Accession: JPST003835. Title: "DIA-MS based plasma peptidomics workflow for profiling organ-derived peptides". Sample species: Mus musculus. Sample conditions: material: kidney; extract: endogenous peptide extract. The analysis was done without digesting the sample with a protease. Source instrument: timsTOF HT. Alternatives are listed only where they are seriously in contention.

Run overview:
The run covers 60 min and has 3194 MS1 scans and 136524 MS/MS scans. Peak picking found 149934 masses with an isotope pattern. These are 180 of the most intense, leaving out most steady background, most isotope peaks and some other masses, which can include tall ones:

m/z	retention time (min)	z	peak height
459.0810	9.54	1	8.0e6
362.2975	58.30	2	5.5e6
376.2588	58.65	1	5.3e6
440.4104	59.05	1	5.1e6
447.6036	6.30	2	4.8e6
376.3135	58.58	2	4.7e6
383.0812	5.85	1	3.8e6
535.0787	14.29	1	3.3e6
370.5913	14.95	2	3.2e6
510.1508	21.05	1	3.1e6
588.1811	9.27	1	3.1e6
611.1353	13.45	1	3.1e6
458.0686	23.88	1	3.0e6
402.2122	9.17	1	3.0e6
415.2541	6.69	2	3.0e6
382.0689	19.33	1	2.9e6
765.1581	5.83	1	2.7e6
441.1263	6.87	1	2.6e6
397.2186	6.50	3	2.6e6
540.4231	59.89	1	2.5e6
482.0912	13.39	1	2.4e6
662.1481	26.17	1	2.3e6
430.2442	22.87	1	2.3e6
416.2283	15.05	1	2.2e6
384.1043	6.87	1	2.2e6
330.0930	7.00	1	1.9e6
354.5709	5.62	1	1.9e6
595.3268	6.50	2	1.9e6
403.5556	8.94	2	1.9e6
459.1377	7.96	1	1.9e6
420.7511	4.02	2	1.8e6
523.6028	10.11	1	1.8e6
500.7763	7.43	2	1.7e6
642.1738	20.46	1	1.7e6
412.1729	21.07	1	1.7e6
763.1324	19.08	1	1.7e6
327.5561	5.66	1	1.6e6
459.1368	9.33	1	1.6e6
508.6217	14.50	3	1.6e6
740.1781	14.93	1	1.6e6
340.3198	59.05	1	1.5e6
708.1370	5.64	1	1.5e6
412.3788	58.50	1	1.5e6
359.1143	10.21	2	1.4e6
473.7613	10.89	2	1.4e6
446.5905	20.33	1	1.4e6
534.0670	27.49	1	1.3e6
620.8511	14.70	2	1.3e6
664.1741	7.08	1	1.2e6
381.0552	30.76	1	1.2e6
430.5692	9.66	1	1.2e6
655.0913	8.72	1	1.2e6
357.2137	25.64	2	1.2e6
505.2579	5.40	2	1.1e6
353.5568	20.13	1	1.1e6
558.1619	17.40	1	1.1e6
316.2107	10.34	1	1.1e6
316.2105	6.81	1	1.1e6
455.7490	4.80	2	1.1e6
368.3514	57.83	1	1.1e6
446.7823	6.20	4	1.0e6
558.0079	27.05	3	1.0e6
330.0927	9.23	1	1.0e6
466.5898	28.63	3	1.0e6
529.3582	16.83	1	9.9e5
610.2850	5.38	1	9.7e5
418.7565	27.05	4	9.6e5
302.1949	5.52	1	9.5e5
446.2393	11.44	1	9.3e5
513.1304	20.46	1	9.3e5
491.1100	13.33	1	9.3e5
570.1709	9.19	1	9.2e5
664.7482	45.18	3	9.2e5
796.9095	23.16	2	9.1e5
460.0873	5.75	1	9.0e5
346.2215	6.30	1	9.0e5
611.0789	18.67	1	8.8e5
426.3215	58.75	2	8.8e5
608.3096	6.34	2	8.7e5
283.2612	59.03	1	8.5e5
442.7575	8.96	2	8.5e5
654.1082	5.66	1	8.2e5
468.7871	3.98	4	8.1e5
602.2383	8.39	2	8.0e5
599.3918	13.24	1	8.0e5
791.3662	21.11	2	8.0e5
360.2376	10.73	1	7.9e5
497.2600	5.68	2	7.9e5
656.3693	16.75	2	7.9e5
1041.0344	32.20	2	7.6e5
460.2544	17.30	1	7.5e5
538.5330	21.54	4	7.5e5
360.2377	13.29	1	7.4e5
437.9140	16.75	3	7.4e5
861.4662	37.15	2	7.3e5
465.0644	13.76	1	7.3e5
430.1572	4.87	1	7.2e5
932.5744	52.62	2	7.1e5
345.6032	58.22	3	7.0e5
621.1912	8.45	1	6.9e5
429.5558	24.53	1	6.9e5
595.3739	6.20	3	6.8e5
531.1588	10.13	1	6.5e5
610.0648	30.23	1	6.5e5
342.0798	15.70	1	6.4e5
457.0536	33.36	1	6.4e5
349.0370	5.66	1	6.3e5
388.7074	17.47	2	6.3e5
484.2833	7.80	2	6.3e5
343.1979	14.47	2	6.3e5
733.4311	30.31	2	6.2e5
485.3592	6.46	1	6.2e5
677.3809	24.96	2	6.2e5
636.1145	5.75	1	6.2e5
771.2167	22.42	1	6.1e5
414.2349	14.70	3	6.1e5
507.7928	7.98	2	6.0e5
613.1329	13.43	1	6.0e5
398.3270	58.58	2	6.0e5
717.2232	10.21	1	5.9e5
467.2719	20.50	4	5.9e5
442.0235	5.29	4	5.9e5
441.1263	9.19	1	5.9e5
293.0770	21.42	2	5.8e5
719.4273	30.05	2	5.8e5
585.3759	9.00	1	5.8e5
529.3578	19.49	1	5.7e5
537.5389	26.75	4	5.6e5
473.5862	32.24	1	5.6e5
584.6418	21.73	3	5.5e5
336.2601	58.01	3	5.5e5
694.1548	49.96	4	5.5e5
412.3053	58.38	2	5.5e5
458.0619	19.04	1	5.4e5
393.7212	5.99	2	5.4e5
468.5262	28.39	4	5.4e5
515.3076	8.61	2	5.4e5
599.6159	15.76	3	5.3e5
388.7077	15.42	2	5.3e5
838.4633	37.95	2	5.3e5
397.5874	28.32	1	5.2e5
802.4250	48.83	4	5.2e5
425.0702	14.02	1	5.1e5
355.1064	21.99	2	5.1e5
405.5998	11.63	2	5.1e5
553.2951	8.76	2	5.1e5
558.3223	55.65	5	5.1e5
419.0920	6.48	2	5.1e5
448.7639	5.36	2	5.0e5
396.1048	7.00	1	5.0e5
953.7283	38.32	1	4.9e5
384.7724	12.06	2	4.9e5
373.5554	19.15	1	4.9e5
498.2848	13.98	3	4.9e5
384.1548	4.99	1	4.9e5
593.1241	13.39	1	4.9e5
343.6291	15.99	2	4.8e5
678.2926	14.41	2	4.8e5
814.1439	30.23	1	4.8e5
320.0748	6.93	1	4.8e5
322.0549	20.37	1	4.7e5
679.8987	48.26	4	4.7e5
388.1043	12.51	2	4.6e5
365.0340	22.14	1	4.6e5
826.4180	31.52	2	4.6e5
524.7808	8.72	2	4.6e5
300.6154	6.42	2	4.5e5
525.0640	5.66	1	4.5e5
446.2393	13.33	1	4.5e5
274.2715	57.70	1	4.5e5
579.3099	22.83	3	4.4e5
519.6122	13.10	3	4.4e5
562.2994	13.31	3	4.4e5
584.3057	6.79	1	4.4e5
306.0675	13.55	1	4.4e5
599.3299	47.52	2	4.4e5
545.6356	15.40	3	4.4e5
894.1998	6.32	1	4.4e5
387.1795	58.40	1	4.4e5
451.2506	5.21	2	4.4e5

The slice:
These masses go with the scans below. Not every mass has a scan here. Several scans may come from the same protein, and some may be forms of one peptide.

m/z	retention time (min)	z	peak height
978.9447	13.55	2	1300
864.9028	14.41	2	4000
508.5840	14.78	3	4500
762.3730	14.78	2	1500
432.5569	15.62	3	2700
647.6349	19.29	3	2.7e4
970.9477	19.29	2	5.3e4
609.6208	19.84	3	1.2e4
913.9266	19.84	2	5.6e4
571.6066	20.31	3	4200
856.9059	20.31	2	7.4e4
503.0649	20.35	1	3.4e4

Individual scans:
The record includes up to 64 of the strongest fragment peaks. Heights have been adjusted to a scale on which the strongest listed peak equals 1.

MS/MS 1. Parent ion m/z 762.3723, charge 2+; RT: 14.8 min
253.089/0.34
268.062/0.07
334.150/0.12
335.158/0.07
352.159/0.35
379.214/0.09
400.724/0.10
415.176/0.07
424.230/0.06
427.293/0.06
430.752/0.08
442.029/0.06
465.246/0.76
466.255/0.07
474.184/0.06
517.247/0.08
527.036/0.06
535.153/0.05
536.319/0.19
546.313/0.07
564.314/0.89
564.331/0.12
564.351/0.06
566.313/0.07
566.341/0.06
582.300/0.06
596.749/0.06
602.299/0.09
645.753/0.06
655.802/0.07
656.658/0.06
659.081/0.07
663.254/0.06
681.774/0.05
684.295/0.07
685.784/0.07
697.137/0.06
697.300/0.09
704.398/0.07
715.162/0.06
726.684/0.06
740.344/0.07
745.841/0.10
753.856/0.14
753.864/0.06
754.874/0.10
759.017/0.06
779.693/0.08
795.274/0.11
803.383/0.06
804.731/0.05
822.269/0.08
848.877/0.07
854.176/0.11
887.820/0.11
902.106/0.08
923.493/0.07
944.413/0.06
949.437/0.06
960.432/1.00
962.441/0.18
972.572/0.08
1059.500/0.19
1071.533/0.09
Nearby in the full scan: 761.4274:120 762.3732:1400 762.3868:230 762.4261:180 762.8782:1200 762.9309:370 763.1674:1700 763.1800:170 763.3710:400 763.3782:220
Plausible peptides:
- DHVLVPMSQRNNN | confident, 99%
Peak assignments:
253.089/0.34 <b2>
268.062/0.07 <n/a>
334.150/0.12 <b3-H2O>
335.158/0.07 <n/a>
352.159/0.35 <b3>
379.214/0.09 <n/a>
400.724/0.10 <n/a>
415.176/0.07 <n/a>
424.230/0.06 <n/a>
427.293/0.06 <n/a>
430.752/0.08 <n/a>
442.029/0.06 <n/a>
465.246/0.76 <b4>
466.255/0.07 <n/a>
474.184/0.06 <n/a>
517.247/0.08 <y4>
527.036/0.06 <n/a>
535.153/0.05 <n/a>
536.319/0.19 <a5>
546.313/0.07 <n/a>
564.314/0.89 <b5>
564.331/0.12 <n/a>
564.351/0.06 <n/a>
566.313/0.07 <n/a>
566.341/0.06 <n/a>
582.300/0.06 <b10++>
596.749/0.06 <n/a>
602.299/0.09 <n/a>
645.753/0.06 <n/a>
655.802/0.07 <n/a>
656.658/0.06 <n/a>
659.081/0.07 <n/a>
663.254/0.06 <n/a>
681.774/0.05 <n/a>
684.295/0.07 <n/a>
685.784/0.07 <n/a>
697.137/0.06 <n/a>
697.300/0.09 <n/a>
704.398/0.07 <n/a>
715.162/0.06 <n/a>
726.684/0.06 <n/a>
740.344/0.07 <n/a>
745.841/0.10 <n/a>
753.856/0.14 <parent-NH3++>
753.864/0.06 <n/a>
754.874/0.10 <n/a>
759.017/0.06 <n/a>
779.693/0.08 <n/a>
795.274/0.11 <n/a>
803.383/0.06 <n/a>
804.731/0.05 <n/a>
822.269/0.08 <n/a>
848.877/0.07 <n/a>
854.176/0.11 <n/a>
887.820/0.11 <n/a>
902.106/0.08 <n/a>
923.493/0.07 <n/a>
944.413/0.06 <n/a>
949.437/0.06 <n/a>
960.432/1.00 <y8>
962.441/0.18 <n/a>
972.572/0.08 <n/a>
1059.500/0.19 <y9>
1071.533/0.09 <n/a>

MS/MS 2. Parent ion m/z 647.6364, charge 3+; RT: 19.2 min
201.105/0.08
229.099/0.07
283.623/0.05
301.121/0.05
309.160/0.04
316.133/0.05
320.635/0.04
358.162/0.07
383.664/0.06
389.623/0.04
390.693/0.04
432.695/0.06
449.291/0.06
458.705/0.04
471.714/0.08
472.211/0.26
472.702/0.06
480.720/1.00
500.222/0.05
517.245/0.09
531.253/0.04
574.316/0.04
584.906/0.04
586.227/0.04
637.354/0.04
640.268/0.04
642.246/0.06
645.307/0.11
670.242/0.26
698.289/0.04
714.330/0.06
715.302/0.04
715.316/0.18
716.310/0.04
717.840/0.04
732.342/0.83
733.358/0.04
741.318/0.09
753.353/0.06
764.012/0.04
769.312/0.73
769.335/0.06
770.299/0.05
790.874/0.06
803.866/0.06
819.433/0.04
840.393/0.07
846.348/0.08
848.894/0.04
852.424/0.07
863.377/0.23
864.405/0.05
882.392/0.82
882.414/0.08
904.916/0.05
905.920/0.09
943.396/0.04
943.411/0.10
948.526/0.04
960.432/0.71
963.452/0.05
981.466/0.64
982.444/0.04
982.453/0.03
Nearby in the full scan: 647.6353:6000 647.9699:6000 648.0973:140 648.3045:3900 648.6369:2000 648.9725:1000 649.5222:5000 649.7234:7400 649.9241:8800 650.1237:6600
Against scan 1, the neutral mass is about 417.16 Da heavier. Recurring here: that scan's y4 and y8. Shifted by that mass, divided by the ion's charge: that scan's b2 to 670.242 (b6 here), b3 to 769.312 (b7 here), b4 to 882.392 (b8 here), b5 to 981.466 (b9 here), b10++ to 790.874 (b14++ here).
Plausible peptides:
- [+42.0106]-SSSNDHVLVPMSQRNNN | confident, 99%
Peak assignments:
201.105/0.08 <internal PM-CO>
229.099/0.07 <internal PM>
283.623/0.05 <n/a>
301.121/0.05 <n/a>
309.160/0.04 <n/a>
316.133/0.05 <internal PMS>
320.635/0.04 <n/a>
358.162/0.07 <y6-NH3++>
383.664/0.06 <n/a>
389.623/0.04 <n/a>
390.693/0.04 <n/a>
432.695/0.06 <b8-H2O++>
449.291/0.06 <n/a>
458.705/0.04 <n/a>
471.714/0.08 <y8-H2O++>
472.211/0.26 <y8-NH3++>
472.702/0.06 <n/a>
480.720/1.00 <y8++>
500.222/0.05 <y4-NH3>
517.245/0.09 <y4>
531.253/0.04 <b10-NH3++>
574.316/0.04 <n/a>
584.906/0.04 <n/a>
586.227/0.04 <n/a>
637.354/0.04 <n/a>
640.268/0.04 <n/a>
642.246/0.06 <a6>
645.307/0.11 <y5>
670.242/0.26 <b6>
698.289/0.04 <n/a>
714.330/0.06 <y6-H2O>
715.302/0.04 <n/a>
715.316/0.18 <y6-NH3>
716.310/0.04 <n/a>
717.840/0.04 <n/a>
732.342/0.83 <y6>
733.358/0.04 <n/a>
741.318/0.09 <a7>
753.353/0.06 <n/a>
764.012/0.04 <n/a>
769.312/0.73 <b7>
769.335/0.06 <n/a>
770.299/0.05 <n/a>
790.874/0.06 <b14++>
803.866/0.06 <n/a>
819.433/0.04 <n/a>
840.393/0.07 <n/a>
846.348/0.08 <y7-NH3>
848.894/0.04 <n/a>
852.424/0.07 <n/a>
863.377/0.23 <y7>
864.405/0.05 <n/a>
882.392/0.82 <b8>
882.414/0.08 <n/a>
904.916/0.05 <b16++>
905.920/0.09 <n/a>
943.396/0.04 <n/a>
943.411/0.10 <y8-NH3>
948.526/0.04 <n/a>
960.432/0.71 <y8>
963.452/0.05 <b9-H2O>
981.466/0.64 <b9>
982.444/0.04 <n/a>
982.453/0.03 <n/a>

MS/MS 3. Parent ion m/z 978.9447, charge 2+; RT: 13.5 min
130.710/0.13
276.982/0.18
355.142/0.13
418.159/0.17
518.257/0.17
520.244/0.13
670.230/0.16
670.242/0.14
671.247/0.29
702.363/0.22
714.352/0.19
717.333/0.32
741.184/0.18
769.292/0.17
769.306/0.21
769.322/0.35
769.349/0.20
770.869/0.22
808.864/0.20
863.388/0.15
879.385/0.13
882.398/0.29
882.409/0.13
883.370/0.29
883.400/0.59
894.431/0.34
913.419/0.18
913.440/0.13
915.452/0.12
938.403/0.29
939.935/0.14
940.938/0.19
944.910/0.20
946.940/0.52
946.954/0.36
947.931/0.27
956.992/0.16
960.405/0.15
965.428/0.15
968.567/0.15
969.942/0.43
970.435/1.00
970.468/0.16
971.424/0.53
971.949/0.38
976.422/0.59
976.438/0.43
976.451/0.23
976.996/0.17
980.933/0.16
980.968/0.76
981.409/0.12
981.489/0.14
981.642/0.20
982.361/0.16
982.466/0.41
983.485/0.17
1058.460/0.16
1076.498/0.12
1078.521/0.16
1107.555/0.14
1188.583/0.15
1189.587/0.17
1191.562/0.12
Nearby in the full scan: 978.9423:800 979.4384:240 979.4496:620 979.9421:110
Against scan 2, the neutral mass is about 15.99 Da heavier. Recurring here: scan 2's b6, b7 and b8. Moved by the same mass: scan 2's y7 to 879.385, y8 to 976.422.
Plausible peptides:
- [+42.0106]-SSSNDHVLVPM[+15.9949]SQRNNN | fairly confident, 90%
Peak assignments:
130.710/0.13 <n/a>
276.982/0.18 <n/a>
355.142/0.13 <n/a>
418.159/0.17 <b4>
518.257/0.17 <n/a>
520.244/0.13 <n/a>
670.230/0.16 <n/a>
670.242/0.14 <b6>
671.247/0.29 <n/a>
702.363/0.22 <n/a>
714.352/0.19 <n/a>
717.333/0.32 <n/a>
741.184/0.18 <n/a>
769.292/0.17 <n/a>
769.306/0.21 <b7>
769.322/0.35 <n/a>
769.349/0.20 <n/a>
770.869/0.22 <n/a>
808.864/0.20 <n/a>
863.388/0.15 <n/a>
879.385/0.13 <y7>
882.398/0.29 <b8>
882.409/0.13 <n/a>
883.370/0.29 <n/a>
883.400/0.59 <n/a>
894.431/0.34 <n/a>
913.419/0.18 <n/a>
913.440/0.13 <n/a>
915.452/0.12 <n/a>
938.403/0.29 <n/a>
939.935/0.14 <n/a>
940.938/0.19 <n/a>
944.910/0.20 <n/a>
946.940/0.52 <n/a>
946.954/0.36 <parent-CH4SO++>
947.931/0.27 <n/a>
956.992/0.16 <n/a>
960.405/0.15 <n/a>
965.428/0.15 <n/a>
968.567/0.15 <n/a>
969.942/0.43 <parent-H2O++>
970.435/1.00 <parent-NH3++>
970.468/0.16 <n/a>
971.424/0.53 <n/a>
971.949/0.38 <n/a>
976.422/0.59 <y8>
976.438/0.43 <n/a>
976.451/0.23 <n/a>
976.996/0.17 <n/a>
980.933/0.16 <n/a>
980.968/0.76 <n/a>
981.409/0.12 <n/a>
981.489/0.14 <n/a>
981.642/0.20 <n/a>
982.361/0.16 <n/a>
982.466/0.41 <n/a>
983.485/0.17 <n/a>
1058.460/0.16 <y9-NH3>
1076.498/0.12 <n/a>
1078.521/0.16 <b10>
1107.555/0.14 <n/a>
1188.583/0.15 <y10>
1189.587/0.17 <y10 isotope>
1191.562/0.12 <n/a>

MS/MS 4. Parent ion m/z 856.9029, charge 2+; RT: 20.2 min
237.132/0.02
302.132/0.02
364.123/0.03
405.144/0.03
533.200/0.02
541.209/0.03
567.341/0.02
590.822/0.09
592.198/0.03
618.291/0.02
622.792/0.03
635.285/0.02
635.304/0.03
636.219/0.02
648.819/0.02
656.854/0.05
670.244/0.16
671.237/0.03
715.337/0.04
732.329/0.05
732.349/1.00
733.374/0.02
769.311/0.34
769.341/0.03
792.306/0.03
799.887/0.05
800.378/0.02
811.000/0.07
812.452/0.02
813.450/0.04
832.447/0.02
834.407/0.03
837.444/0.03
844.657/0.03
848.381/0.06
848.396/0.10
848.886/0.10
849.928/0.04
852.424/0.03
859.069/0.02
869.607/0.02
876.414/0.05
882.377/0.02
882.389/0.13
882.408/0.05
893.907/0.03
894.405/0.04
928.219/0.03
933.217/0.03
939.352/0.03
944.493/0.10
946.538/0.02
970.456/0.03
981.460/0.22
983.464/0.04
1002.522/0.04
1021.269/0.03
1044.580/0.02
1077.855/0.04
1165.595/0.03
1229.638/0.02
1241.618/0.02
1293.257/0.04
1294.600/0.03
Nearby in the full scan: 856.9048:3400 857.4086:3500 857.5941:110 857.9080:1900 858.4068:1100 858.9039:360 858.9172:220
Compared with scan 2, the neutral mass is about 228.10 Da lighter. The peaks in common include scan 2's b6, b7, b8 and b9. Moved by the same mass: scan 2's y7 to 635.285 (y5 here), y8 to 732.349 (y6 here).
Plausible peptides:
- [+42.0106]-SSSNDHVLVPMSQRN | fairly confident, 90%
Peak assignments:
237.132/0.02 <n/a>
302.132/0.02 <n/a>
364.123/0.03 <n/a>
405.144/0.03 <n/a>
533.200/0.02 <n/a>
541.209/0.03 <n/a>
567.341/0.02 <n/a>
590.822/0.09 <y10++>
592.198/0.03 <n/a>
618.291/0.02 <n/a>
622.792/0.03 <n/a>
635.285/0.02 <y5>
635.304/0.03 <n/a>
636.219/0.02 <n/a>
648.819/0.02 <n/a>
656.854/0.05 <n/a>
670.244/0.16 <b6>
671.237/0.03 <n/a>
715.337/0.04 <n/a>
732.329/0.05 <n/a>
732.349/1.00 <y6>
733.374/0.02 <n/a>
769.311/0.34 <b7>
769.341/0.03 <n/a>
792.306/0.03 <n/a>
799.887/0.05 <n/a>
800.378/0.02 <n/a>
811.000/0.07 <n/a>
812.452/0.02 <n/a>
813.450/0.04 <n/a>
832.447/0.02 <n/a>
834.407/0.03 <n/a>
837.444/0.03 <n/a>
844.657/0.03 <n/a>
848.381/0.06 <n/a>
848.396/0.10 <parent-NH3++>
848.886/0.10 <n/a>
849.928/0.04 <n/a>
852.424/0.03 <n/a>
859.069/0.02 <n/a>
869.607/0.02 <n/a>
876.414/0.05 <n/a>
882.377/0.02 <n/a>
882.389/0.13 <b8>
882.408/0.05 <n/a>
893.907/0.03 <n/a>
894.405/0.04 <n/a>
928.219/0.03 <n/a>
933.217/0.03 <n/a>
939.352/0.03 <n/a>
944.493/0.10 <y8>
946.538/0.02 <n/a>
970.456/0.03 <n/a>
981.460/0.22 <b9>
983.464/0.04 <n/a>
1002.522/0.04 <n/a>
1021.269/0.03 <n/a>
1044.580/0.02 <n/a>
1077.855/0.04 <n/a>
1165.595/0.03 <n/a>
1229.638/0.02 <n/a>
1241.618/0.02 <n/a>
1293.257/0.04 <n/a>
1294.600/0.03 <n/a>

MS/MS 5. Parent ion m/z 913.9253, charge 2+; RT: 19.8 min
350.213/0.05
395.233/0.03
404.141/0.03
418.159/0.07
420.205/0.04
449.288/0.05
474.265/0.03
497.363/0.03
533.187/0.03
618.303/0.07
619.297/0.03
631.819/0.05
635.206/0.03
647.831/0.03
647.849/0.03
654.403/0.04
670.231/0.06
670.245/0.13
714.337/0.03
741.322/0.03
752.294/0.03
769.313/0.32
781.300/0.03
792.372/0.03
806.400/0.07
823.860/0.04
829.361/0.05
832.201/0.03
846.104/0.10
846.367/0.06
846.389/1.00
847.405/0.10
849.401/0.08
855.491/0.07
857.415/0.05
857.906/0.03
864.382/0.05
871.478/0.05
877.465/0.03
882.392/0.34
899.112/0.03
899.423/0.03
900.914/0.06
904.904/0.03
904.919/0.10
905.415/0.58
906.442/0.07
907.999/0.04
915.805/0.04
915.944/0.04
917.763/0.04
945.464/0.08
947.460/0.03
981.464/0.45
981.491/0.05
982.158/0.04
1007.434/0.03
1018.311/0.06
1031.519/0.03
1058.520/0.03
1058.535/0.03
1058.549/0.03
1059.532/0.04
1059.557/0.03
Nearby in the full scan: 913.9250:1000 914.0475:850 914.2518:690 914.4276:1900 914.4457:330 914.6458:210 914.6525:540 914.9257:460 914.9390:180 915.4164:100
Against scan 4, this peptide measures about 114.04 Da heavier. Shared peaks include scan 4's b6, b7, b8 and b9. Shifted by that mass, divided by the ion's charge: scan 4's y6 to 846.389 (y7 here), y8 to 1058.535 (y9 here), y10++ to 647.831 (y11++ here).
Plausible peptides:
- [+42.0106]-SSSNDHVLVPMSQRNN | confident, 99%
Peak assignments:
350.213/0.05 <n/a>
395.233/0.03 <n/a>
404.141/0.03 <internal SSND>
418.159/0.07 <b4>
420.205/0.04 <n/a>
449.288/0.05 <internal HVLV>
474.265/0.03 <n/a>
497.363/0.03 <n/a>
533.187/0.03 <b5>
618.303/0.07 <y5>
619.297/0.03 <n/a>
631.819/0.05 <n/a>
635.206/0.03 <n/a>
647.831/0.03 <y11++>
647.849/0.03 <n/a>
654.403/0.04 <n/a>
670.231/0.06 <n/a>
670.245/0.13 <b6>
714.337/0.03 <internal PMSQRN>
741.322/0.03 <a7>
752.294/0.03 <b7-NH3>
769.313/0.32 <b7>
781.300/0.03 <n/a>
792.372/0.03 <n/a>
806.400/0.07 <n/a>
823.860/0.04 <n/a>
829.361/0.05 <y7-NH3>
832.201/0.03 <n/a>
846.104/0.10 <n/a>
846.367/0.06 <n/a>
846.389/1.00 <y7>
847.405/0.10 <n/a>
849.401/0.08 <y15++>
855.491/0.07 <n/a>
857.415/0.05 <n/a>
857.906/0.03 <n/a>
864.382/0.05 <b8-H2O>
871.478/0.05 <n/a>
877.465/0.03 <n/a>
882.392/0.34 <b8>
899.112/0.03 <n/a>
899.423/0.03 <n/a>
900.914/0.06 <n/a>
904.904/0.03 <n/a>
904.919/0.10 <parent-H2O++>
905.415/0.58 <parent-NH3++>
906.442/0.07 <n/a>
907.999/0.04 <n/a>
915.805/0.04 <n/a>
915.944/0.04 <n/a>
917.763/0.04 <n/a>
945.464/0.08 <y8>
947.460/0.03 <n/a>
981.464/0.45 <b9>
981.491/0.05 <n/a>
982.158/0.04 <n/a>
1007.434/0.03 <n/a>
1018.311/0.06 <n/a>
1031.519/0.03 <n/a>
1058.520/0.03 <n/a>
1058.535/0.03 <y9>
1058.549/0.03 <n/a>
1059.532/0.04 <y9 isotope>
1059.557/0.03 <n/a>

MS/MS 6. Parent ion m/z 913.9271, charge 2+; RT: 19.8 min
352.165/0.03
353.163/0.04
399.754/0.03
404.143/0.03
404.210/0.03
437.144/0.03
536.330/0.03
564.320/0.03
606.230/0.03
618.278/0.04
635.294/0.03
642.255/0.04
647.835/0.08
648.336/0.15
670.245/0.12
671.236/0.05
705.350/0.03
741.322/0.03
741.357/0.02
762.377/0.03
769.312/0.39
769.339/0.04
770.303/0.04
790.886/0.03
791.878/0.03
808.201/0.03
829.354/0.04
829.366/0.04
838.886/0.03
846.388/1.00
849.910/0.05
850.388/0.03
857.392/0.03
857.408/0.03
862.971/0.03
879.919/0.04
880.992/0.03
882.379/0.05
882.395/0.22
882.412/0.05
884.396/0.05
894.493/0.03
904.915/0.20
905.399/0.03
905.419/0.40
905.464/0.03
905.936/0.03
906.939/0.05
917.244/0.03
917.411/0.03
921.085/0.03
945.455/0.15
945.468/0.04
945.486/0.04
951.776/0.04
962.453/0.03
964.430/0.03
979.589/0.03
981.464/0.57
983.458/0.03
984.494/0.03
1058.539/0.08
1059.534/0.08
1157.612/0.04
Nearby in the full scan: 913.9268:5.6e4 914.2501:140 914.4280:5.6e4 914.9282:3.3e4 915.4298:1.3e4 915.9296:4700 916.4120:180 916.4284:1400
The same precursor as scan 5 and at about the same time. Shared peaks include scan 5's b6, b7, b8, b9, y7, y8, y9 and y11++.
Plausible peptides:
- [+42.0106]-SSSNDHVLVPMSQRNN | confident, 99%
Peak assignments:
352.165/0.03 <n/a>
353.163/0.04 <n/a>
399.754/0.03 <n/a>
404.143/0.03 <internal SSND>
404.210/0.03 <n/a>
437.144/0.03 <n/a>
536.330/0.03 <n/a>
564.320/0.03 <n/a>
606.230/0.03 <n/a>
618.278/0.04 <n/a>
635.294/0.03 <n/a>
642.255/0.04 <n/a>
647.835/0.08 <y11++>
648.336/0.15 <n/a>
670.245/0.12 <b6>
671.236/0.05 <n/a>
705.350/0.03 <y12++>
741.322/0.03 <n/a>
741.357/0.02 <n/a>
762.377/0.03 <y13++>
769.312/0.39 <b7>
769.339/0.04 <n/a>
770.303/0.04 <n/a>
790.886/0.03 <b14++>
791.878/0.03 <n/a>
808.201/0.03 <n/a>
829.354/0.04 <n/a>
829.366/0.04 <y7-NH3>
838.886/0.03 <b15-H2O++>
846.388/1.00 <y7>
849.910/0.05 <n/a>
850.388/0.03 <n/a>
857.392/0.03 <n/a>
857.408/0.03 <n/a>
862.971/0.03 <n/a>
879.919/0.04 <n/a>
880.992/0.03 <n/a>
882.379/0.05 <n/a>
882.395/0.22 <b8>
882.412/0.05 <n/a>
884.396/0.05 <n/a>
894.493/0.03 <n/a>
904.915/0.20 <parent-H2O++>
905.399/0.03 <n/a>
905.419/0.40 <parent-NH3++>
905.464/0.03 <n/a>
905.936/0.03 <n/a>
906.939/0.05 <n/a>
917.244/0.03 <n/a>
917.411/0.03 <n/a>
921.085/0.03 <n/a>
945.455/0.15 <y8>
945.468/0.04 <n/a>
945.486/0.04 <n/a>
951.776/0.04 <n/a>
962.453/0.03 <n/a>
964.430/0.03 <b9-NH3>
979.589/0.03 <n/a>
981.464/0.57 <b9>
983.458/0.03 <n/a>
984.494/0.03 <n/a>
1058.539/0.08 <y9>
1059.534/0.08 <y9 isotope>
1157.612/0.04 <y10>

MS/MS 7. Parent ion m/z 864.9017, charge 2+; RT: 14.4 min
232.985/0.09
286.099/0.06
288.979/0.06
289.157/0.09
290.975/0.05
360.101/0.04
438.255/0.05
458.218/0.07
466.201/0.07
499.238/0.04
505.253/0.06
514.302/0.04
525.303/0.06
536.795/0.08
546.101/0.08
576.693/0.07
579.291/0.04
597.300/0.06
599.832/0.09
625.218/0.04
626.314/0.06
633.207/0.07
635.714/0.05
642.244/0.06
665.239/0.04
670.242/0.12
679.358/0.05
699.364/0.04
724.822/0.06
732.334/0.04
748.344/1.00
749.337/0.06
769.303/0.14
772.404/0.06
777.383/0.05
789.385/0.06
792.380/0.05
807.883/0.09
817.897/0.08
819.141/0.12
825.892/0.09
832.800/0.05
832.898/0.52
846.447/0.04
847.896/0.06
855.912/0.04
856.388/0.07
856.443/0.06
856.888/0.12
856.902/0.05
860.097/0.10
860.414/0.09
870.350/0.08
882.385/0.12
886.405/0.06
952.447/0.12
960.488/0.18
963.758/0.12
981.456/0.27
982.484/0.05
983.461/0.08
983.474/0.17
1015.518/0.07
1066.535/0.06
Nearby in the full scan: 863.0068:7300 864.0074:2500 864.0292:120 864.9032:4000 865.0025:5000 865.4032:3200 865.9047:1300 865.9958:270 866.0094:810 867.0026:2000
Relative to scan 4, this peptide measures about 16.00 Da heavier. Recurring here: scan 4's b6, b7, b8 and b9. Shifted by that mass: that scan's y6 to 748.344, y8 to 960.488.
Plausible peptides:
- [+42.0106]-SSSNDHVLVPM[+15.9949]SQRN | fairly confident, 90%
Peak assignments:
232.985/0.09 <n/a>
286.099/0.06 <b3-H2O>
288.979/0.06 <n/a>
289.157/0.09 <y2>
290.975/0.05 <n/a>
360.101/0.04 <n/a>
438.255/0.05 <n/a>
458.218/0.07 <n/a>
466.201/0.07 <internal NDHV>
499.238/0.04 <n/a>
505.253/0.06 <n/a>
514.302/0.04 <n/a>
525.303/0.06 <n/a>
536.795/0.08 <n/a>
546.101/0.08 <n/a>
576.693/0.07 <n/a>
579.291/0.04 <n/a>
597.300/0.06 <n/a>
599.832/0.09 <n/a>
625.218/0.04 <n/a>
626.314/0.06 <n/a>
633.207/0.07 <n/a>
635.714/0.05 <n/a>
642.244/0.06 <a6>
665.239/0.04 <n/a>
670.242/0.12 <b6>
679.358/0.05 <n/a>
699.364/0.04 <n/a>
724.822/0.06 <n/a>
732.334/0.04 <n/a>
748.344/1.00 <y6>
749.337/0.06 <n/a>
769.303/0.14 <b7>
772.404/0.06 <n/a>
777.383/0.05 <n/a>
789.385/0.06 <n/a>
792.380/0.05 <n/a>
807.883/0.09 <n/a>
817.897/0.08 <n/a>
819.141/0.12 <n/a>
825.892/0.09 <n/a>
832.800/0.05 <n/a>
832.898/0.52 <parent-CH4SO++>
846.447/0.04 <n/a>
847.896/0.06 <n/a>
855.912/0.04 <parent-H2O++>
856.388/0.07 <parent-NH3++>
856.443/0.06 <n/a>
856.888/0.12 <parent-NH3++ isotope>
856.902/0.05 <n/a>
860.097/0.10 <n/a>
860.414/0.09 <n/a>
870.350/0.08 <n/a>
882.385/0.12 <b8>
886.405/0.06 <n/a>
952.447/0.12 <n/a>
960.488/0.18 <y8>
963.758/0.12 <n/a>
981.456/0.27 <b9>
982.484/0.05 <n/a>
983.461/0.08 <n/a>
983.474/0.17 <n/a>
1015.518/0.07 <n/a>
1066.535/0.06 <n/a>

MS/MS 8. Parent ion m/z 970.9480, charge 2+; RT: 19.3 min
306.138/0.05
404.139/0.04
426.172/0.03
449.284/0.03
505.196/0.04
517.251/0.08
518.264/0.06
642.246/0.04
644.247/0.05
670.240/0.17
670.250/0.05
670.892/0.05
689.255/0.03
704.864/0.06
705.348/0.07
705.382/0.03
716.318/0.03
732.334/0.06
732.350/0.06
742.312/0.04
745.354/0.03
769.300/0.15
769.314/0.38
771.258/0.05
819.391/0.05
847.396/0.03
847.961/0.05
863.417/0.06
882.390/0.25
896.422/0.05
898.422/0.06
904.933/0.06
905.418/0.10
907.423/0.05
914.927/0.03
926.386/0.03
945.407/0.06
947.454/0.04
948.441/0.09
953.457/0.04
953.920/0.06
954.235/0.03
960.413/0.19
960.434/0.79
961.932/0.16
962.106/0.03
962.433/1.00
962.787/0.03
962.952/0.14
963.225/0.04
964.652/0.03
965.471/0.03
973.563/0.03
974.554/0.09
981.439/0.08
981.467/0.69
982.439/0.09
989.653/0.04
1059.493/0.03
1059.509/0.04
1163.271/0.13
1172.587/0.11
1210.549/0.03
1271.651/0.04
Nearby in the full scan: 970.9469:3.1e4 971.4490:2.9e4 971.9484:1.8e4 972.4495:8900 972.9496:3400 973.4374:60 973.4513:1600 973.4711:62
The same neutral mass as scan 2, in a different charge state and at about the same time. Recurring here: scan 2's b6, b7, b8, b9, b16++, y4, y6 and y8.
Plausible peptides:
- [+42.0106]-SSSNDHVLVPMSQRNNN | confident, 99%
Peak assignments:
306.138/0.05 <n/a>
404.139/0.04 <n/a>
426.172/0.03 <n/a>
449.284/0.03 <n/a>
505.196/0.04 <n/a>
517.251/0.08 <y4>
518.264/0.06 <n/a>
642.246/0.04 <a6>
644.247/0.05 <n/a>
670.240/0.17 <b6>
670.250/0.05 <n/a>
670.892/0.05 <n/a>
689.255/0.03 <n/a>
704.864/0.06 <y12++>
705.348/0.07 <n/a>
705.382/0.03 <n/a>
716.318/0.03 <n/a>
732.334/0.06 <y6>
732.350/0.06 <n/a>
742.312/0.04 <n/a>
745.354/0.03 <n/a>
769.300/0.15 <n/a>
769.314/0.38 <b7>
771.258/0.05 <n/a>
819.391/0.05 <y14++>
847.396/0.03 <n/a>
847.961/0.05 <n/a>
863.417/0.06 <n/a>
882.390/0.25 <b8>
896.422/0.05 <b16-NH3++>
898.422/0.06 <n/a>
904.933/0.06 <b16++>
905.418/0.10 <n/a>
907.423/0.05 <n/a>
914.927/0.03 <n/a>
926.386/0.03 <n/a>
945.407/0.06 <n/a>
947.454/0.04 <n/a>
948.441/0.09 <n/a>
953.457/0.04 <n/a>
953.920/0.06 <n/a>
954.235/0.03 <n/a>
960.413/0.19 <n/a>
960.434/0.79 <y8>
961.932/0.16 <parent-H2O++>
962.106/0.03 <n/a>
962.433/1.00 <parent-NH3++>
962.787/0.03 <n/a>
962.952/0.14 <n/a>
963.225/0.04 <n/a>
964.652/0.03 <n/a>
965.471/0.03 <n/a>
973.563/0.03 <n/a>
974.554/0.09 <n/a>
981.439/0.08 <n/a>
981.467/0.69 <b9>
982.439/0.09 <n/a>
989.653/0.04 <n/a>
1059.493/0.03 <y9>
1059.509/0.04 <n/a>
1163.271/0.13 <n/a>
1172.587/0.11 <y10>
1210.549/0.03 <n/a>
1271.651/0.04 <y11>

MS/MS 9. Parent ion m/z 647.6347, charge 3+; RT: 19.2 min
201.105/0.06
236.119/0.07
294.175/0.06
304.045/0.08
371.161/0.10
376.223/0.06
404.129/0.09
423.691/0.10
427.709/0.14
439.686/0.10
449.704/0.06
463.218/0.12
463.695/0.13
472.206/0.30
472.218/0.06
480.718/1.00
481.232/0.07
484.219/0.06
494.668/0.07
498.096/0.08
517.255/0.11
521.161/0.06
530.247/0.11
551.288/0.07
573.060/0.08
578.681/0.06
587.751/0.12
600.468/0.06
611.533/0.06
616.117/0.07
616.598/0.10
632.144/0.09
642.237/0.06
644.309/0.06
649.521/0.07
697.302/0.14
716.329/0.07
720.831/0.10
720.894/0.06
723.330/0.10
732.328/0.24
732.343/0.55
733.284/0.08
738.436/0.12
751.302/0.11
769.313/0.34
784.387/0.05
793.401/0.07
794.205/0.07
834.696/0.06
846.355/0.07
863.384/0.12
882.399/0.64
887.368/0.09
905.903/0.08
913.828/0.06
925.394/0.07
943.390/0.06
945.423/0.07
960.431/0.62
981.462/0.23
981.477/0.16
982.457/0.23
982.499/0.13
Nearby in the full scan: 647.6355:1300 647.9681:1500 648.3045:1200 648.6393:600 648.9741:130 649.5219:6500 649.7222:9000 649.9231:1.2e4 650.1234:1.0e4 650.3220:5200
The same neutral mass as scan 8, at another charge and at about the same time. Recurring here: scan 8's b7, b8, b9, y4, y6 and y8.
Plausible peptides:
- [+42.0106]-SSSNDHVLVPMSQRNNN | fairly confident, 90%
Peak assignments:
201.105/0.06 <n/a>
236.119/0.07 <n/a>
294.175/0.06 <n/a>
304.045/0.08 <n/a>
371.161/0.10 <n/a>
376.223/0.06 <n/a>
404.129/0.09 <n/a>
423.691/0.10 <n/a>
427.709/0.14 <n/a>
439.686/0.10 <n/a>
449.704/0.06 <n/a>
463.218/0.12 <n/a>
463.695/0.13 <n/a>
472.206/0.30 <y8-NH3++>
472.218/0.06 <n/a>
480.718/1.00 <y8++>
481.232/0.07 <n/a>
484.219/0.06 <n/a>
494.668/0.07 <n/a>
498.096/0.08 <n/a>
517.255/0.11 <y4>
521.161/0.06 <n/a>
530.247/0.11 <y9++>
551.288/0.07 <n/a>
573.060/0.08 <n/a>
578.681/0.06 <n/a>
587.751/0.12 <n/a>
600.468/0.06 <n/a>
611.533/0.06 <n/a>
616.117/0.07 <n/a>
616.598/0.10 <n/a>
632.144/0.09 <n/a>
642.237/0.06 <n/a>
644.309/0.06 <n/a>
649.521/0.07 <n/a>
697.302/0.14 <n/a>
716.329/0.07 <n/a>
720.831/0.10 <n/a>
720.894/0.06 <n/a>
723.330/0.10 <n/a>
732.328/0.24 <n/a>
732.343/0.55 <y6>
733.284/0.08 <n/a>
738.436/0.12 <n/a>
751.302/0.11 <b7-H2O>
769.313/0.34 <b7>
784.387/0.05 <n/a>
793.401/0.07 <n/a>
794.205/0.07 <n/a>
834.696/0.06 <n/a>
846.355/0.07 <y7-NH3>
863.384/0.12 <y7>
882.399/0.64 <b8>
887.368/0.09 <n/a>
905.903/0.08 <n/a>
913.828/0.06 <n/a>
925.394/0.07 <n/a>
943.390/0.06 <y8-NH3>
945.423/0.07 <n/a>
960.431/0.62 <y8>
981.462/0.23 <b9>
981.477/0.16 <n/a>
982.457/0.23 <b9 isotope>
982.499/0.13 <n/a>

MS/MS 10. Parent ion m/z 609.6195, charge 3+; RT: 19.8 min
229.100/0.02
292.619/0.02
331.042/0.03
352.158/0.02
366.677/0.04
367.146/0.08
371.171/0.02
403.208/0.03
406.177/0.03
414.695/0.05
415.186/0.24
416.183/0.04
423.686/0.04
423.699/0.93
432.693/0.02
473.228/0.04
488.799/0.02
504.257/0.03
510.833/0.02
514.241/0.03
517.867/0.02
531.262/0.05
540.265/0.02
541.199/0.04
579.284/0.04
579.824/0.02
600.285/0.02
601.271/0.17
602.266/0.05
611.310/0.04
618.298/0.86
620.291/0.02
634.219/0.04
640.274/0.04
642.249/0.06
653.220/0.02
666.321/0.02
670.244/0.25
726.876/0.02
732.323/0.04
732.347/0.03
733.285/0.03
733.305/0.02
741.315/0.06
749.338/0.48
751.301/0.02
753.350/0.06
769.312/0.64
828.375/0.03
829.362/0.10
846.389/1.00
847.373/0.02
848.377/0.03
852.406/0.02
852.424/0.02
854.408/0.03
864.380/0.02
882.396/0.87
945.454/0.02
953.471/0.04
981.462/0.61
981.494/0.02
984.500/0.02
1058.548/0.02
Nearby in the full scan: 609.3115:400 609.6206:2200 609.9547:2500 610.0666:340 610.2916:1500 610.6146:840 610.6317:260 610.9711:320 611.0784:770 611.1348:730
Same neutral mass as scan 5, at another charge and at about the same time. Shared peaks include scan 5's b6, b7, b8, b9, y5, y7, y8 and y9.
Plausible peptides:
- [+42.0106]-SSSNDHVLVPMSQRNN | confident, 99%
Peak assignments:
229.100/0.02 <internal PM>
292.619/0.02 <n/a>
331.042/0.03 <n/a>
352.158/0.02 <n/a>
366.677/0.04 <n/a>
367.146/0.08 <n/a>
371.171/0.02 <n/a>
403.208/0.03 <y3>
406.177/0.03 <n/a>
414.695/0.05 <y7-H2O++>
415.186/0.24 <y7-NH3++>
416.183/0.04 <n/a>
423.686/0.04 <n/a>
423.699/0.93 <y7++>
432.693/0.02 <b8-H2O++>
473.228/0.04 <y8++>
488.799/0.02 <n/a>
504.257/0.03 <n/a>
510.833/0.02 <n/a>
514.241/0.03 <y4-NH3>
517.867/0.02 <n/a>
531.262/0.05 <y4>
540.265/0.02 <n/a>
541.199/0.04 <n/a>
579.284/0.04 <n/a>
579.824/0.02 <n/a>
600.285/0.02 <y5-H2O>
601.271/0.17 <y5-NH3>
602.266/0.05 <n/a>
611.310/0.04 <n/a>
618.298/0.86 <y5>
620.291/0.02 <n/a>
634.219/0.04 <n/a>
640.274/0.04 <b12-NH3++>
642.249/0.06 <a6>
653.220/0.02 <b6-NH3>
666.321/0.02 <n/a>
670.244/0.25 <b6>
726.876/0.02 <n/a>
732.323/0.04 <n/a>
732.347/0.03 <n/a>
733.285/0.03 <n/a>
733.305/0.02 <n/a>
741.315/0.06 <a7>
749.338/0.48 <y6>
751.301/0.02 <b7-H2O>
753.350/0.06 <n/a>
769.312/0.64 <b7>
828.375/0.03 <y7-H2O>
829.362/0.10 <y7-NH3>
846.389/1.00 <y7>
847.373/0.02 <n/a>
848.377/0.03 <n/a>
852.406/0.02 <n/a>
852.424/0.02 <n/a>
854.408/0.03 <n/a>
864.380/0.02 <b8-H2O>
882.396/0.87 <b8>
945.454/0.02 <y8>
953.471/0.04 <a9>
981.462/0.61 <b9>
981.494/0.02 <n/a>
984.500/0.02 <n/a>
1058.548/0.02 <y9>

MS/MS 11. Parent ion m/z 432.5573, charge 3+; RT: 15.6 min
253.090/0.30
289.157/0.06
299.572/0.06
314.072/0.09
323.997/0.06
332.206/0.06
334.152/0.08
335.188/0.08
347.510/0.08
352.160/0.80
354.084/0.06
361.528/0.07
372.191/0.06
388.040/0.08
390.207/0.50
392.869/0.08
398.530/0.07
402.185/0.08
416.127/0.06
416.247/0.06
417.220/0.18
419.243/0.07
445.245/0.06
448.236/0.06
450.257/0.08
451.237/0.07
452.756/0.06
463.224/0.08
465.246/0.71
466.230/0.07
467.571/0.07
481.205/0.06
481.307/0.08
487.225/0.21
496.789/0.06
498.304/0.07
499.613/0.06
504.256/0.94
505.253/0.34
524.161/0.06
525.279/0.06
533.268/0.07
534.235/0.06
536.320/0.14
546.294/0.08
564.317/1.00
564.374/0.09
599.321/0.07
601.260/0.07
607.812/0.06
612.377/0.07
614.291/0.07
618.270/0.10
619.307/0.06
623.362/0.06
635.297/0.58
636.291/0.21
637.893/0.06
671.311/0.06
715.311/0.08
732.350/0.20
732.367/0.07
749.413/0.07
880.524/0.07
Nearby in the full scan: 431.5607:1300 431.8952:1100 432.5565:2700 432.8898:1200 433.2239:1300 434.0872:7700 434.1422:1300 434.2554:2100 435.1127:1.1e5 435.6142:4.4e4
Compared with scan 1, this peptide measures about 228.08 Da lighter. The peaks in common include that scan's b2, b3, b4 and b5. Moved by the same mass: scan 1's y8 to 732.350 (y6 here).
Plausible peptides:
- DHVLVPMSQRN | confident, 99%
Peak assignments:
253.090/0.30 <b2>
289.157/0.06 <y2>
299.572/0.06 <n/a>
314.072/0.09 <n/a>
323.997/0.06 <n/a>
332.206/0.06 <n/a>
334.152/0.08 <b3-H2O>
335.188/0.08 <n/a>
347.510/0.08 <n/a>
352.160/0.80 <b3>
354.084/0.06 <n/a>
361.528/0.07 <n/a>
372.191/0.06 <n/a>
388.040/0.08 <n/a>
390.207/0.50 <n/a>
392.869/0.08 <n/a>
398.530/0.07 <n/a>
402.185/0.08 <n/a>
416.127/0.06 <n/a>
416.247/0.06 <n/a>
417.220/0.18 <y3>
419.243/0.07 <n/a>
445.245/0.06 <n/a>
448.236/0.06 <n/a>
450.257/0.08 <n/a>
451.237/0.07 <n/a>
452.756/0.06 <n/a>
463.224/0.08 <n/a>
465.246/0.71 <b4>
466.230/0.07 <n/a>
467.571/0.07 <n/a>
481.205/0.06 <n/a>
481.307/0.08 <n/a>
487.225/0.21 <y4-NH3>
496.789/0.06 <n/a>
498.304/0.07 <n/a>
499.613/0.06 <n/a>
504.256/0.94 <y4>
505.253/0.34 <n/a>
524.161/0.06 <n/a>
525.279/0.06 <n/a>
533.268/0.07 <n/a>
534.235/0.06 <n/a>
536.320/0.14 <a5>
546.294/0.08 <b5-H2O>
564.317/1.00 <b5>
564.374/0.09 <n/a>
599.321/0.07 <n/a>
601.260/0.07 <n/a>
607.812/0.06 <n/a>
612.377/0.07 <n/a>
614.291/0.07 <n/a>
618.270/0.10 <y5-NH3>
619.307/0.06 <n/a>
623.362/0.06 <n/a>
635.297/0.58 <y5>
636.291/0.21 <n/a>
637.893/0.06 <n/a>
671.311/0.06 <n/a>
715.311/0.08 <y6-NH3>
732.350/0.20 <y6>
732.367/0.07 <n/a>
749.413/0.07 <n/a>
880.524/0.07 <n/a>

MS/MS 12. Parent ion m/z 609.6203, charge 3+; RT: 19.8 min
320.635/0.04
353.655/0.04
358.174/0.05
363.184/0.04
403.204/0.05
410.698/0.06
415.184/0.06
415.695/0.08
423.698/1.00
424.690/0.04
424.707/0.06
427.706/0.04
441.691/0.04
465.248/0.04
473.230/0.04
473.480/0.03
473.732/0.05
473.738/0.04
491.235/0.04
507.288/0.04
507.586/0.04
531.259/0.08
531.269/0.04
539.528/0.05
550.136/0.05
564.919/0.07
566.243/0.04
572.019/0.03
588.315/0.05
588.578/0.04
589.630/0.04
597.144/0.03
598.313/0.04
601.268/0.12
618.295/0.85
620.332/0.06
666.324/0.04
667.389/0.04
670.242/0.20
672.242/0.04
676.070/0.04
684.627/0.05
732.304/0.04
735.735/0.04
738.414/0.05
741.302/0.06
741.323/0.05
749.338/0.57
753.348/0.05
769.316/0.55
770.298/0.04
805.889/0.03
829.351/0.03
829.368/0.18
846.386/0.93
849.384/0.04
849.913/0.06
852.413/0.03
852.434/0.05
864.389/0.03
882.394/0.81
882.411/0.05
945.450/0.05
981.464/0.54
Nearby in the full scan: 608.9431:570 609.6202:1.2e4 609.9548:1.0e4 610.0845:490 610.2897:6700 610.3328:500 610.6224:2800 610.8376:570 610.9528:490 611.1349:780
The same neutral mass as scan 6, at another charge and at about the same time. Recurring here: scan 6's b6, b7, b8, b9, y7 and y8.
Plausible peptides:
- [+42.0106]-SSSNDHVLVPMSQRNN | confident, 99%
Peak assignments:
320.635/0.04 <n/a>
353.655/0.04 <n/a>
358.174/0.05 <n/a>
363.184/0.04 <n/a>
403.204/0.05 <y3>
410.698/0.06 <n/a>
415.184/0.06 <y7-NH3++>
415.695/0.08 <n/a>
423.698/1.00 <y7++>
424.690/0.04 <n/a>
424.707/0.06 <n/a>
427.706/0.04 <n/a>
441.691/0.04 <n/a>
465.248/0.04 <internal DHVL>
473.230/0.04 <y8++>
473.480/0.03 <n/a>
473.732/0.05 <n/a>
473.738/0.04 <n/a>
491.235/0.04 <b9++>
507.288/0.04 <n/a>
507.586/0.04 <n/a>
531.259/0.08 <y4>
531.269/0.04 <n/a>
539.528/0.05 <n/a>
550.136/0.05 <n/a>
564.919/0.07 <n/a>
566.243/0.04 <n/a>
572.019/0.03 <n/a>
588.315/0.05 <n/a>
588.578/0.04 <n/a>
589.630/0.04 <n/a>
597.144/0.03 <n/a>
598.313/0.04 <n/a>
601.268/0.12 <y5-NH3>
618.295/0.85 <y5>
620.332/0.06 <n/a>
666.324/0.04 <n/a>
667.389/0.04 <n/a>
670.242/0.20 <b6>
672.242/0.04 <n/a>
676.070/0.04 <n/a>
684.627/0.05 <n/a>
732.304/0.04 <y6-NH3>
735.735/0.04 <n/a>
738.414/0.05 <n/a>
741.302/0.06 <n/a>
741.323/0.05 <n/a>
749.338/0.57 <y6>
753.348/0.05 <n/a>
769.316/0.55 <b7>
770.298/0.04 <n/a>
805.889/0.03 <y14++>
829.351/0.03 <n/a>
829.368/0.18 <y7-NH3>
846.386/0.93 <y7>
849.384/0.04 <n/a>
849.913/0.06 <n/a>
852.413/0.03 <n/a>
852.434/0.05 <n/a>
864.389/0.03 <b8-H2O>
882.394/0.81 <b8>
882.411/0.05 <n/a>
945.450/0.05 <y8>
981.464/0.54 <b9>

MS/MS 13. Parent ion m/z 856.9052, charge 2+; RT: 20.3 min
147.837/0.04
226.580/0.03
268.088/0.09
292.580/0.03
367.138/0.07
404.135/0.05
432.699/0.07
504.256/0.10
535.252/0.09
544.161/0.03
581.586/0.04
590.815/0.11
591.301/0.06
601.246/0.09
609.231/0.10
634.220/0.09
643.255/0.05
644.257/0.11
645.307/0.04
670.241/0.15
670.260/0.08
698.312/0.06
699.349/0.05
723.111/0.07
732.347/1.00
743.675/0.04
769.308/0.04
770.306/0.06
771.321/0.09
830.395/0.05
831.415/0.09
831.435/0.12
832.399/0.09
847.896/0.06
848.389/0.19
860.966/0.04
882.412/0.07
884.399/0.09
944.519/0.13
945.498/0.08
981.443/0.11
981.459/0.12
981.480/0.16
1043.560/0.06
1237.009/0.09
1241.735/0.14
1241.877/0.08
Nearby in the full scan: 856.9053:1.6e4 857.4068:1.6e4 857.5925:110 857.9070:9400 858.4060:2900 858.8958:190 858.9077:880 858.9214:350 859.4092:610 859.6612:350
The same precursor as scan 4 and at about the same time. Recurring here: scan 4's b6, b7, b9, y6 and y10++.
Plausible peptides:
- [+42.0106]-SSSNDHVLVPMSQRN | fairly confident, 90%
Peak assignments:
147.837/0.04 <n/a>
226.580/0.03 <n/a>
268.088/0.09 <n/a>
292.580/0.03 <n/a>
367.138/0.07 <internal NDH>
404.135/0.05 <n/a>
432.699/0.07 <b8-H2O++>
504.256/0.10 <y4>
535.252/0.09 <n/a>
544.161/0.03 <n/a>
581.586/0.04 <n/a>
590.815/0.11 <y10++>
591.301/0.06 <n/a>
601.246/0.09 <n/a>
609.231/0.10 <n/a>
634.220/0.09 <n/a>
643.255/0.05 <n/a>
644.257/0.11 <n/a>
645.307/0.04 <n/a>
670.241/0.15 <b6>
670.260/0.08 <n/a>
698.312/0.06 <n/a>
699.349/0.05 <n/a>
723.111/0.07 <n/a>
732.347/1.00 <y6>
743.675/0.04 <n/a>
769.308/0.04 <b7>
770.306/0.06 <n/a>
771.321/0.09 <n/a>
830.395/0.05 <n/a>
831.415/0.09 <y7>
831.435/0.12 <n/a>
832.399/0.09 <n/a>
847.896/0.06 <parent-H2O++>
848.389/0.19 <parent-NH3++>
860.966/0.04 <n/a>
882.412/0.07 <n/a>
884.399/0.09 <n/a>
944.519/0.13 <n/a>
945.498/0.08 <n/a>
981.443/0.11 <n/a>
981.459/0.12 <b9>
981.480/0.16 <n/a>
1043.560/0.06 <y9>
1237.009/0.09 <n/a>
1241.735/0.14 <n/a>
1241.877/0.08 <n/a>

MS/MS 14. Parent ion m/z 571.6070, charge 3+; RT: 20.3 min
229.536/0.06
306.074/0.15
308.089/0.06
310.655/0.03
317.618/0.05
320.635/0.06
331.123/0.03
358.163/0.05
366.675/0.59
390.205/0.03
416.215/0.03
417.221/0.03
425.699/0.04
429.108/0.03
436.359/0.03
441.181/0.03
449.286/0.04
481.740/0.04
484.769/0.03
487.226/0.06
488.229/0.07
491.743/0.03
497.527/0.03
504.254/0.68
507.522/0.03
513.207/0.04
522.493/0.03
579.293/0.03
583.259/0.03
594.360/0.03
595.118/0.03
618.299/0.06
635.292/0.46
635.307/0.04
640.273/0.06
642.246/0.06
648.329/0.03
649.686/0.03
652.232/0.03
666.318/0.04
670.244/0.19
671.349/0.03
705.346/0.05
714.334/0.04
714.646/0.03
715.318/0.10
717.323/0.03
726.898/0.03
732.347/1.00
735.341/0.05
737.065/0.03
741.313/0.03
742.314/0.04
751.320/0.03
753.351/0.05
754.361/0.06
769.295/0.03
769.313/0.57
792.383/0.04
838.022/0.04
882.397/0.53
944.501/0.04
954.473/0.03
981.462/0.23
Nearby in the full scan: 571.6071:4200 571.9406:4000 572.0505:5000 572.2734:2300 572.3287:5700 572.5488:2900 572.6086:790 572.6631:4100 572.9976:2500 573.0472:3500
Same neutral mass as scan 13, at another charge and at about the same time. Shared peaks include scan 13's b6, b7, b9, y4 and y6.
Plausible peptides:
- [+42.0106]-SSSNDHVLVPMSQRN | confident, 99%
Peak assignments:
229.536/0.06 <n/a>
306.074/0.15 <n/a>
308.089/0.06 <n/a>
310.655/0.03 <n/a>
317.618/0.05 <n/a>
320.635/0.06 <n/a>
331.123/0.03 <n/a>
358.163/0.05 <y6-NH3++>
366.675/0.59 <y6++>
390.205/0.03 <n/a>
416.215/0.03 <y7++>
417.221/0.03 <y3>
425.699/0.04 <n/a>
429.108/0.03 <n/a>
436.359/0.03 <n/a>
441.181/0.03 <n/a>
449.286/0.04 <internal HVLV>
481.740/0.04 <n/a>
484.769/0.03 <n/a>
487.226/0.06 <y4-NH3>
488.229/0.07 <n/a>
491.743/0.03 <n/a>
497.527/0.03 <n/a>
504.254/0.68 <y4>
507.522/0.03 <n/a>
513.207/0.04 <n/a>
522.493/0.03 <n/a>
579.293/0.03 <n/a>
583.259/0.03 <n/a>
594.360/0.03 <n/a>
595.118/0.03 <n/a>
618.299/0.06 <n/a>
635.292/0.46 <y5>
635.307/0.04 <n/a>
640.273/0.06 <n/a>
642.246/0.06 <a6>
648.329/0.03 <y11++>
649.686/0.03 <n/a>
652.232/0.03 <b6-H2O>
666.318/0.04 <n/a>
670.244/0.19 <b6>
671.349/0.03 <n/a>
705.346/0.05 <y12++>
714.334/0.04 <y6-H2O>
714.646/0.03 <n/a>
715.318/0.10 <y6-NH3>
717.323/0.03 <n/a>
726.898/0.03 <n/a>
732.347/1.00 <y6>
735.341/0.05 <n/a>
737.065/0.03 <n/a>
741.313/0.03 <a7>
742.314/0.04 <n/a>
751.320/0.03 <n/a>
753.351/0.05 <n/a>
754.361/0.06 <n/a>
769.295/0.03 <n/a>
769.313/0.57 <b7>
792.383/0.04 <y14++>
838.022/0.04 <n/a>
882.397/0.53 <b8>
944.501/0.04 <y8>
954.473/0.03 <n/a>
981.462/0.23 <b9>

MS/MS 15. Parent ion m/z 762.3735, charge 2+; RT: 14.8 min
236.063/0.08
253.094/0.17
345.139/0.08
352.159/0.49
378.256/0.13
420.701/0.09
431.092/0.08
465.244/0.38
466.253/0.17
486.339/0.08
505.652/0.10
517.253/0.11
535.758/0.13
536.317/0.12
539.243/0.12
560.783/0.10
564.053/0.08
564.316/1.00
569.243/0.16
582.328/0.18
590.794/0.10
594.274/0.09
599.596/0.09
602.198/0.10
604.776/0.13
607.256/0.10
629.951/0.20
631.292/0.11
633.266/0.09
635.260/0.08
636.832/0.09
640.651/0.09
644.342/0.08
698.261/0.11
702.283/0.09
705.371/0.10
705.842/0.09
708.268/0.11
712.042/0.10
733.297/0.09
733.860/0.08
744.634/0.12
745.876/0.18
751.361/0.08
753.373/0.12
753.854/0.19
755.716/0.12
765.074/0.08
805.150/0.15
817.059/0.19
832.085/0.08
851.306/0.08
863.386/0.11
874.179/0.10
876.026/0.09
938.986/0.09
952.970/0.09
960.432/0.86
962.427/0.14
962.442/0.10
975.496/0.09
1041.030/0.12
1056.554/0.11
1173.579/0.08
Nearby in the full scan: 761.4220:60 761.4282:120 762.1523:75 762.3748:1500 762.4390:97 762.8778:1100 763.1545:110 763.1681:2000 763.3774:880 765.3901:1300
Same precursor as scan 1 and at about the same time. Shared peaks include that scan's b2, b3, b4, b5, y4 and y8.
Plausible peptides:
- DHVLVPMSQRNNN | confident, 99%
Peak assignments:
236.063/0.08 <n/a>
253.094/0.17 <b2>
345.139/0.08 <n/a>
352.159/0.49 <b3>
378.256/0.13 <n/a>
420.701/0.09 <n/a>
431.092/0.08 <n/a>
465.244/0.38 <b4>
466.253/0.17 <n/a>
486.339/0.08 <n/a>
505.652/0.10 <n/a>
517.253/0.11 <y4>
535.758/0.13 <n/a>
536.317/0.12 <a5>
539.243/0.12 <n/a>
560.783/0.10 <n/a>
564.053/0.08 <n/a>
564.316/1.00 <b5>
569.243/0.16 <n/a>
582.328/0.18 <n/a>
590.794/0.10 <n/a>
594.274/0.09 <n/a>
599.596/0.09 <n/a>
602.198/0.10 <n/a>
604.776/0.13 <n/a>
607.256/0.10 <n/a>
629.951/0.20 <n/a>
631.292/0.11 <n/a>
633.266/0.09 <n/a>
635.260/0.08 <n/a>
636.832/0.09 <n/a>
640.651/0.09 <n/a>
644.342/0.08 <n/a>
698.261/0.11 <n/a>
702.283/0.09 <n/a>
705.371/0.10 <n/a>
705.842/0.09 <n/a>
708.268/0.11 <n/a>
712.042/0.10 <n/a>
733.297/0.09 <n/a>
733.860/0.08 <n/a>
744.634/0.12 <n/a>
745.876/0.18 <n/a>
751.361/0.08 <n/a>
753.373/0.12 <parent-H2O++>
753.854/0.19 <parent-NH3++>
755.716/0.12 <n/a>
765.074/0.08 <n/a>
805.150/0.15 <n/a>
817.059/0.19 <n/a>
832.085/0.08 <n/a>
851.306/0.08 <n/a>
863.386/0.11 <y7>
874.179/0.10 <n/a>
876.026/0.09 <n/a>
938.986/0.09 <n/a>
952.970/0.09 <n/a>
960.432/0.86 <y8>
962.427/0.14 <n/a>
962.442/0.10 <n/a>
975.496/0.09 <n/a>
1041.030/0.12 <n/a>
1056.554/0.11 <n/a>
1173.579/0.08 <n/a>

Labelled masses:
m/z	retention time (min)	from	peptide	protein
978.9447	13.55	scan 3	[+42.0106]-SSSNDHVLVPM[+15.9949]SQRNNN	Abcg2
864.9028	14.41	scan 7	[+42.0106]-SSSNDHVLVPM[+15.9949]SQRN	Abcg2
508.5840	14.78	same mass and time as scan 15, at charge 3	DHVLVPMSQRNNN	Abcg2
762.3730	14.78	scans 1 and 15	DHVLVPMSQRNNN	Abcg2
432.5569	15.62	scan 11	DHVLVPMSQRN	Abcg2
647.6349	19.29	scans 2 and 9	[+42.0106]-SSSNDHVLVPMSQRNNN	Abcg2
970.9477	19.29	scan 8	[+42.0106]-SSSNDHVLVPMSQRNNN	Abcg2
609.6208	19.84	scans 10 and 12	[+42.0106]-SSSNDHVLVPMSQRNN	Abcg2
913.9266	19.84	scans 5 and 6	[+42.0106]-SSSNDHVLVPMSQRNN	Abcg2
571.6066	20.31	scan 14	[+42.0106]-SSSNDHVLVPMSQRN	Abcg2
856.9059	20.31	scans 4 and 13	[+42.0106]-SSSNDHVLVPMSQRN	Abcg2
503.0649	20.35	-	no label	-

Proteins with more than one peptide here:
- Scans 1, 2, 3, 4, 5, 6, 7, 8, 9, 10, 11, 12, 13, 14 and 15: 5 peptides of Broad substrate specificity ATP-binding cassette transporter ABCG2 (Abcg2, Q7TMS5). These scans cover residues 2-18 of its 657 residues.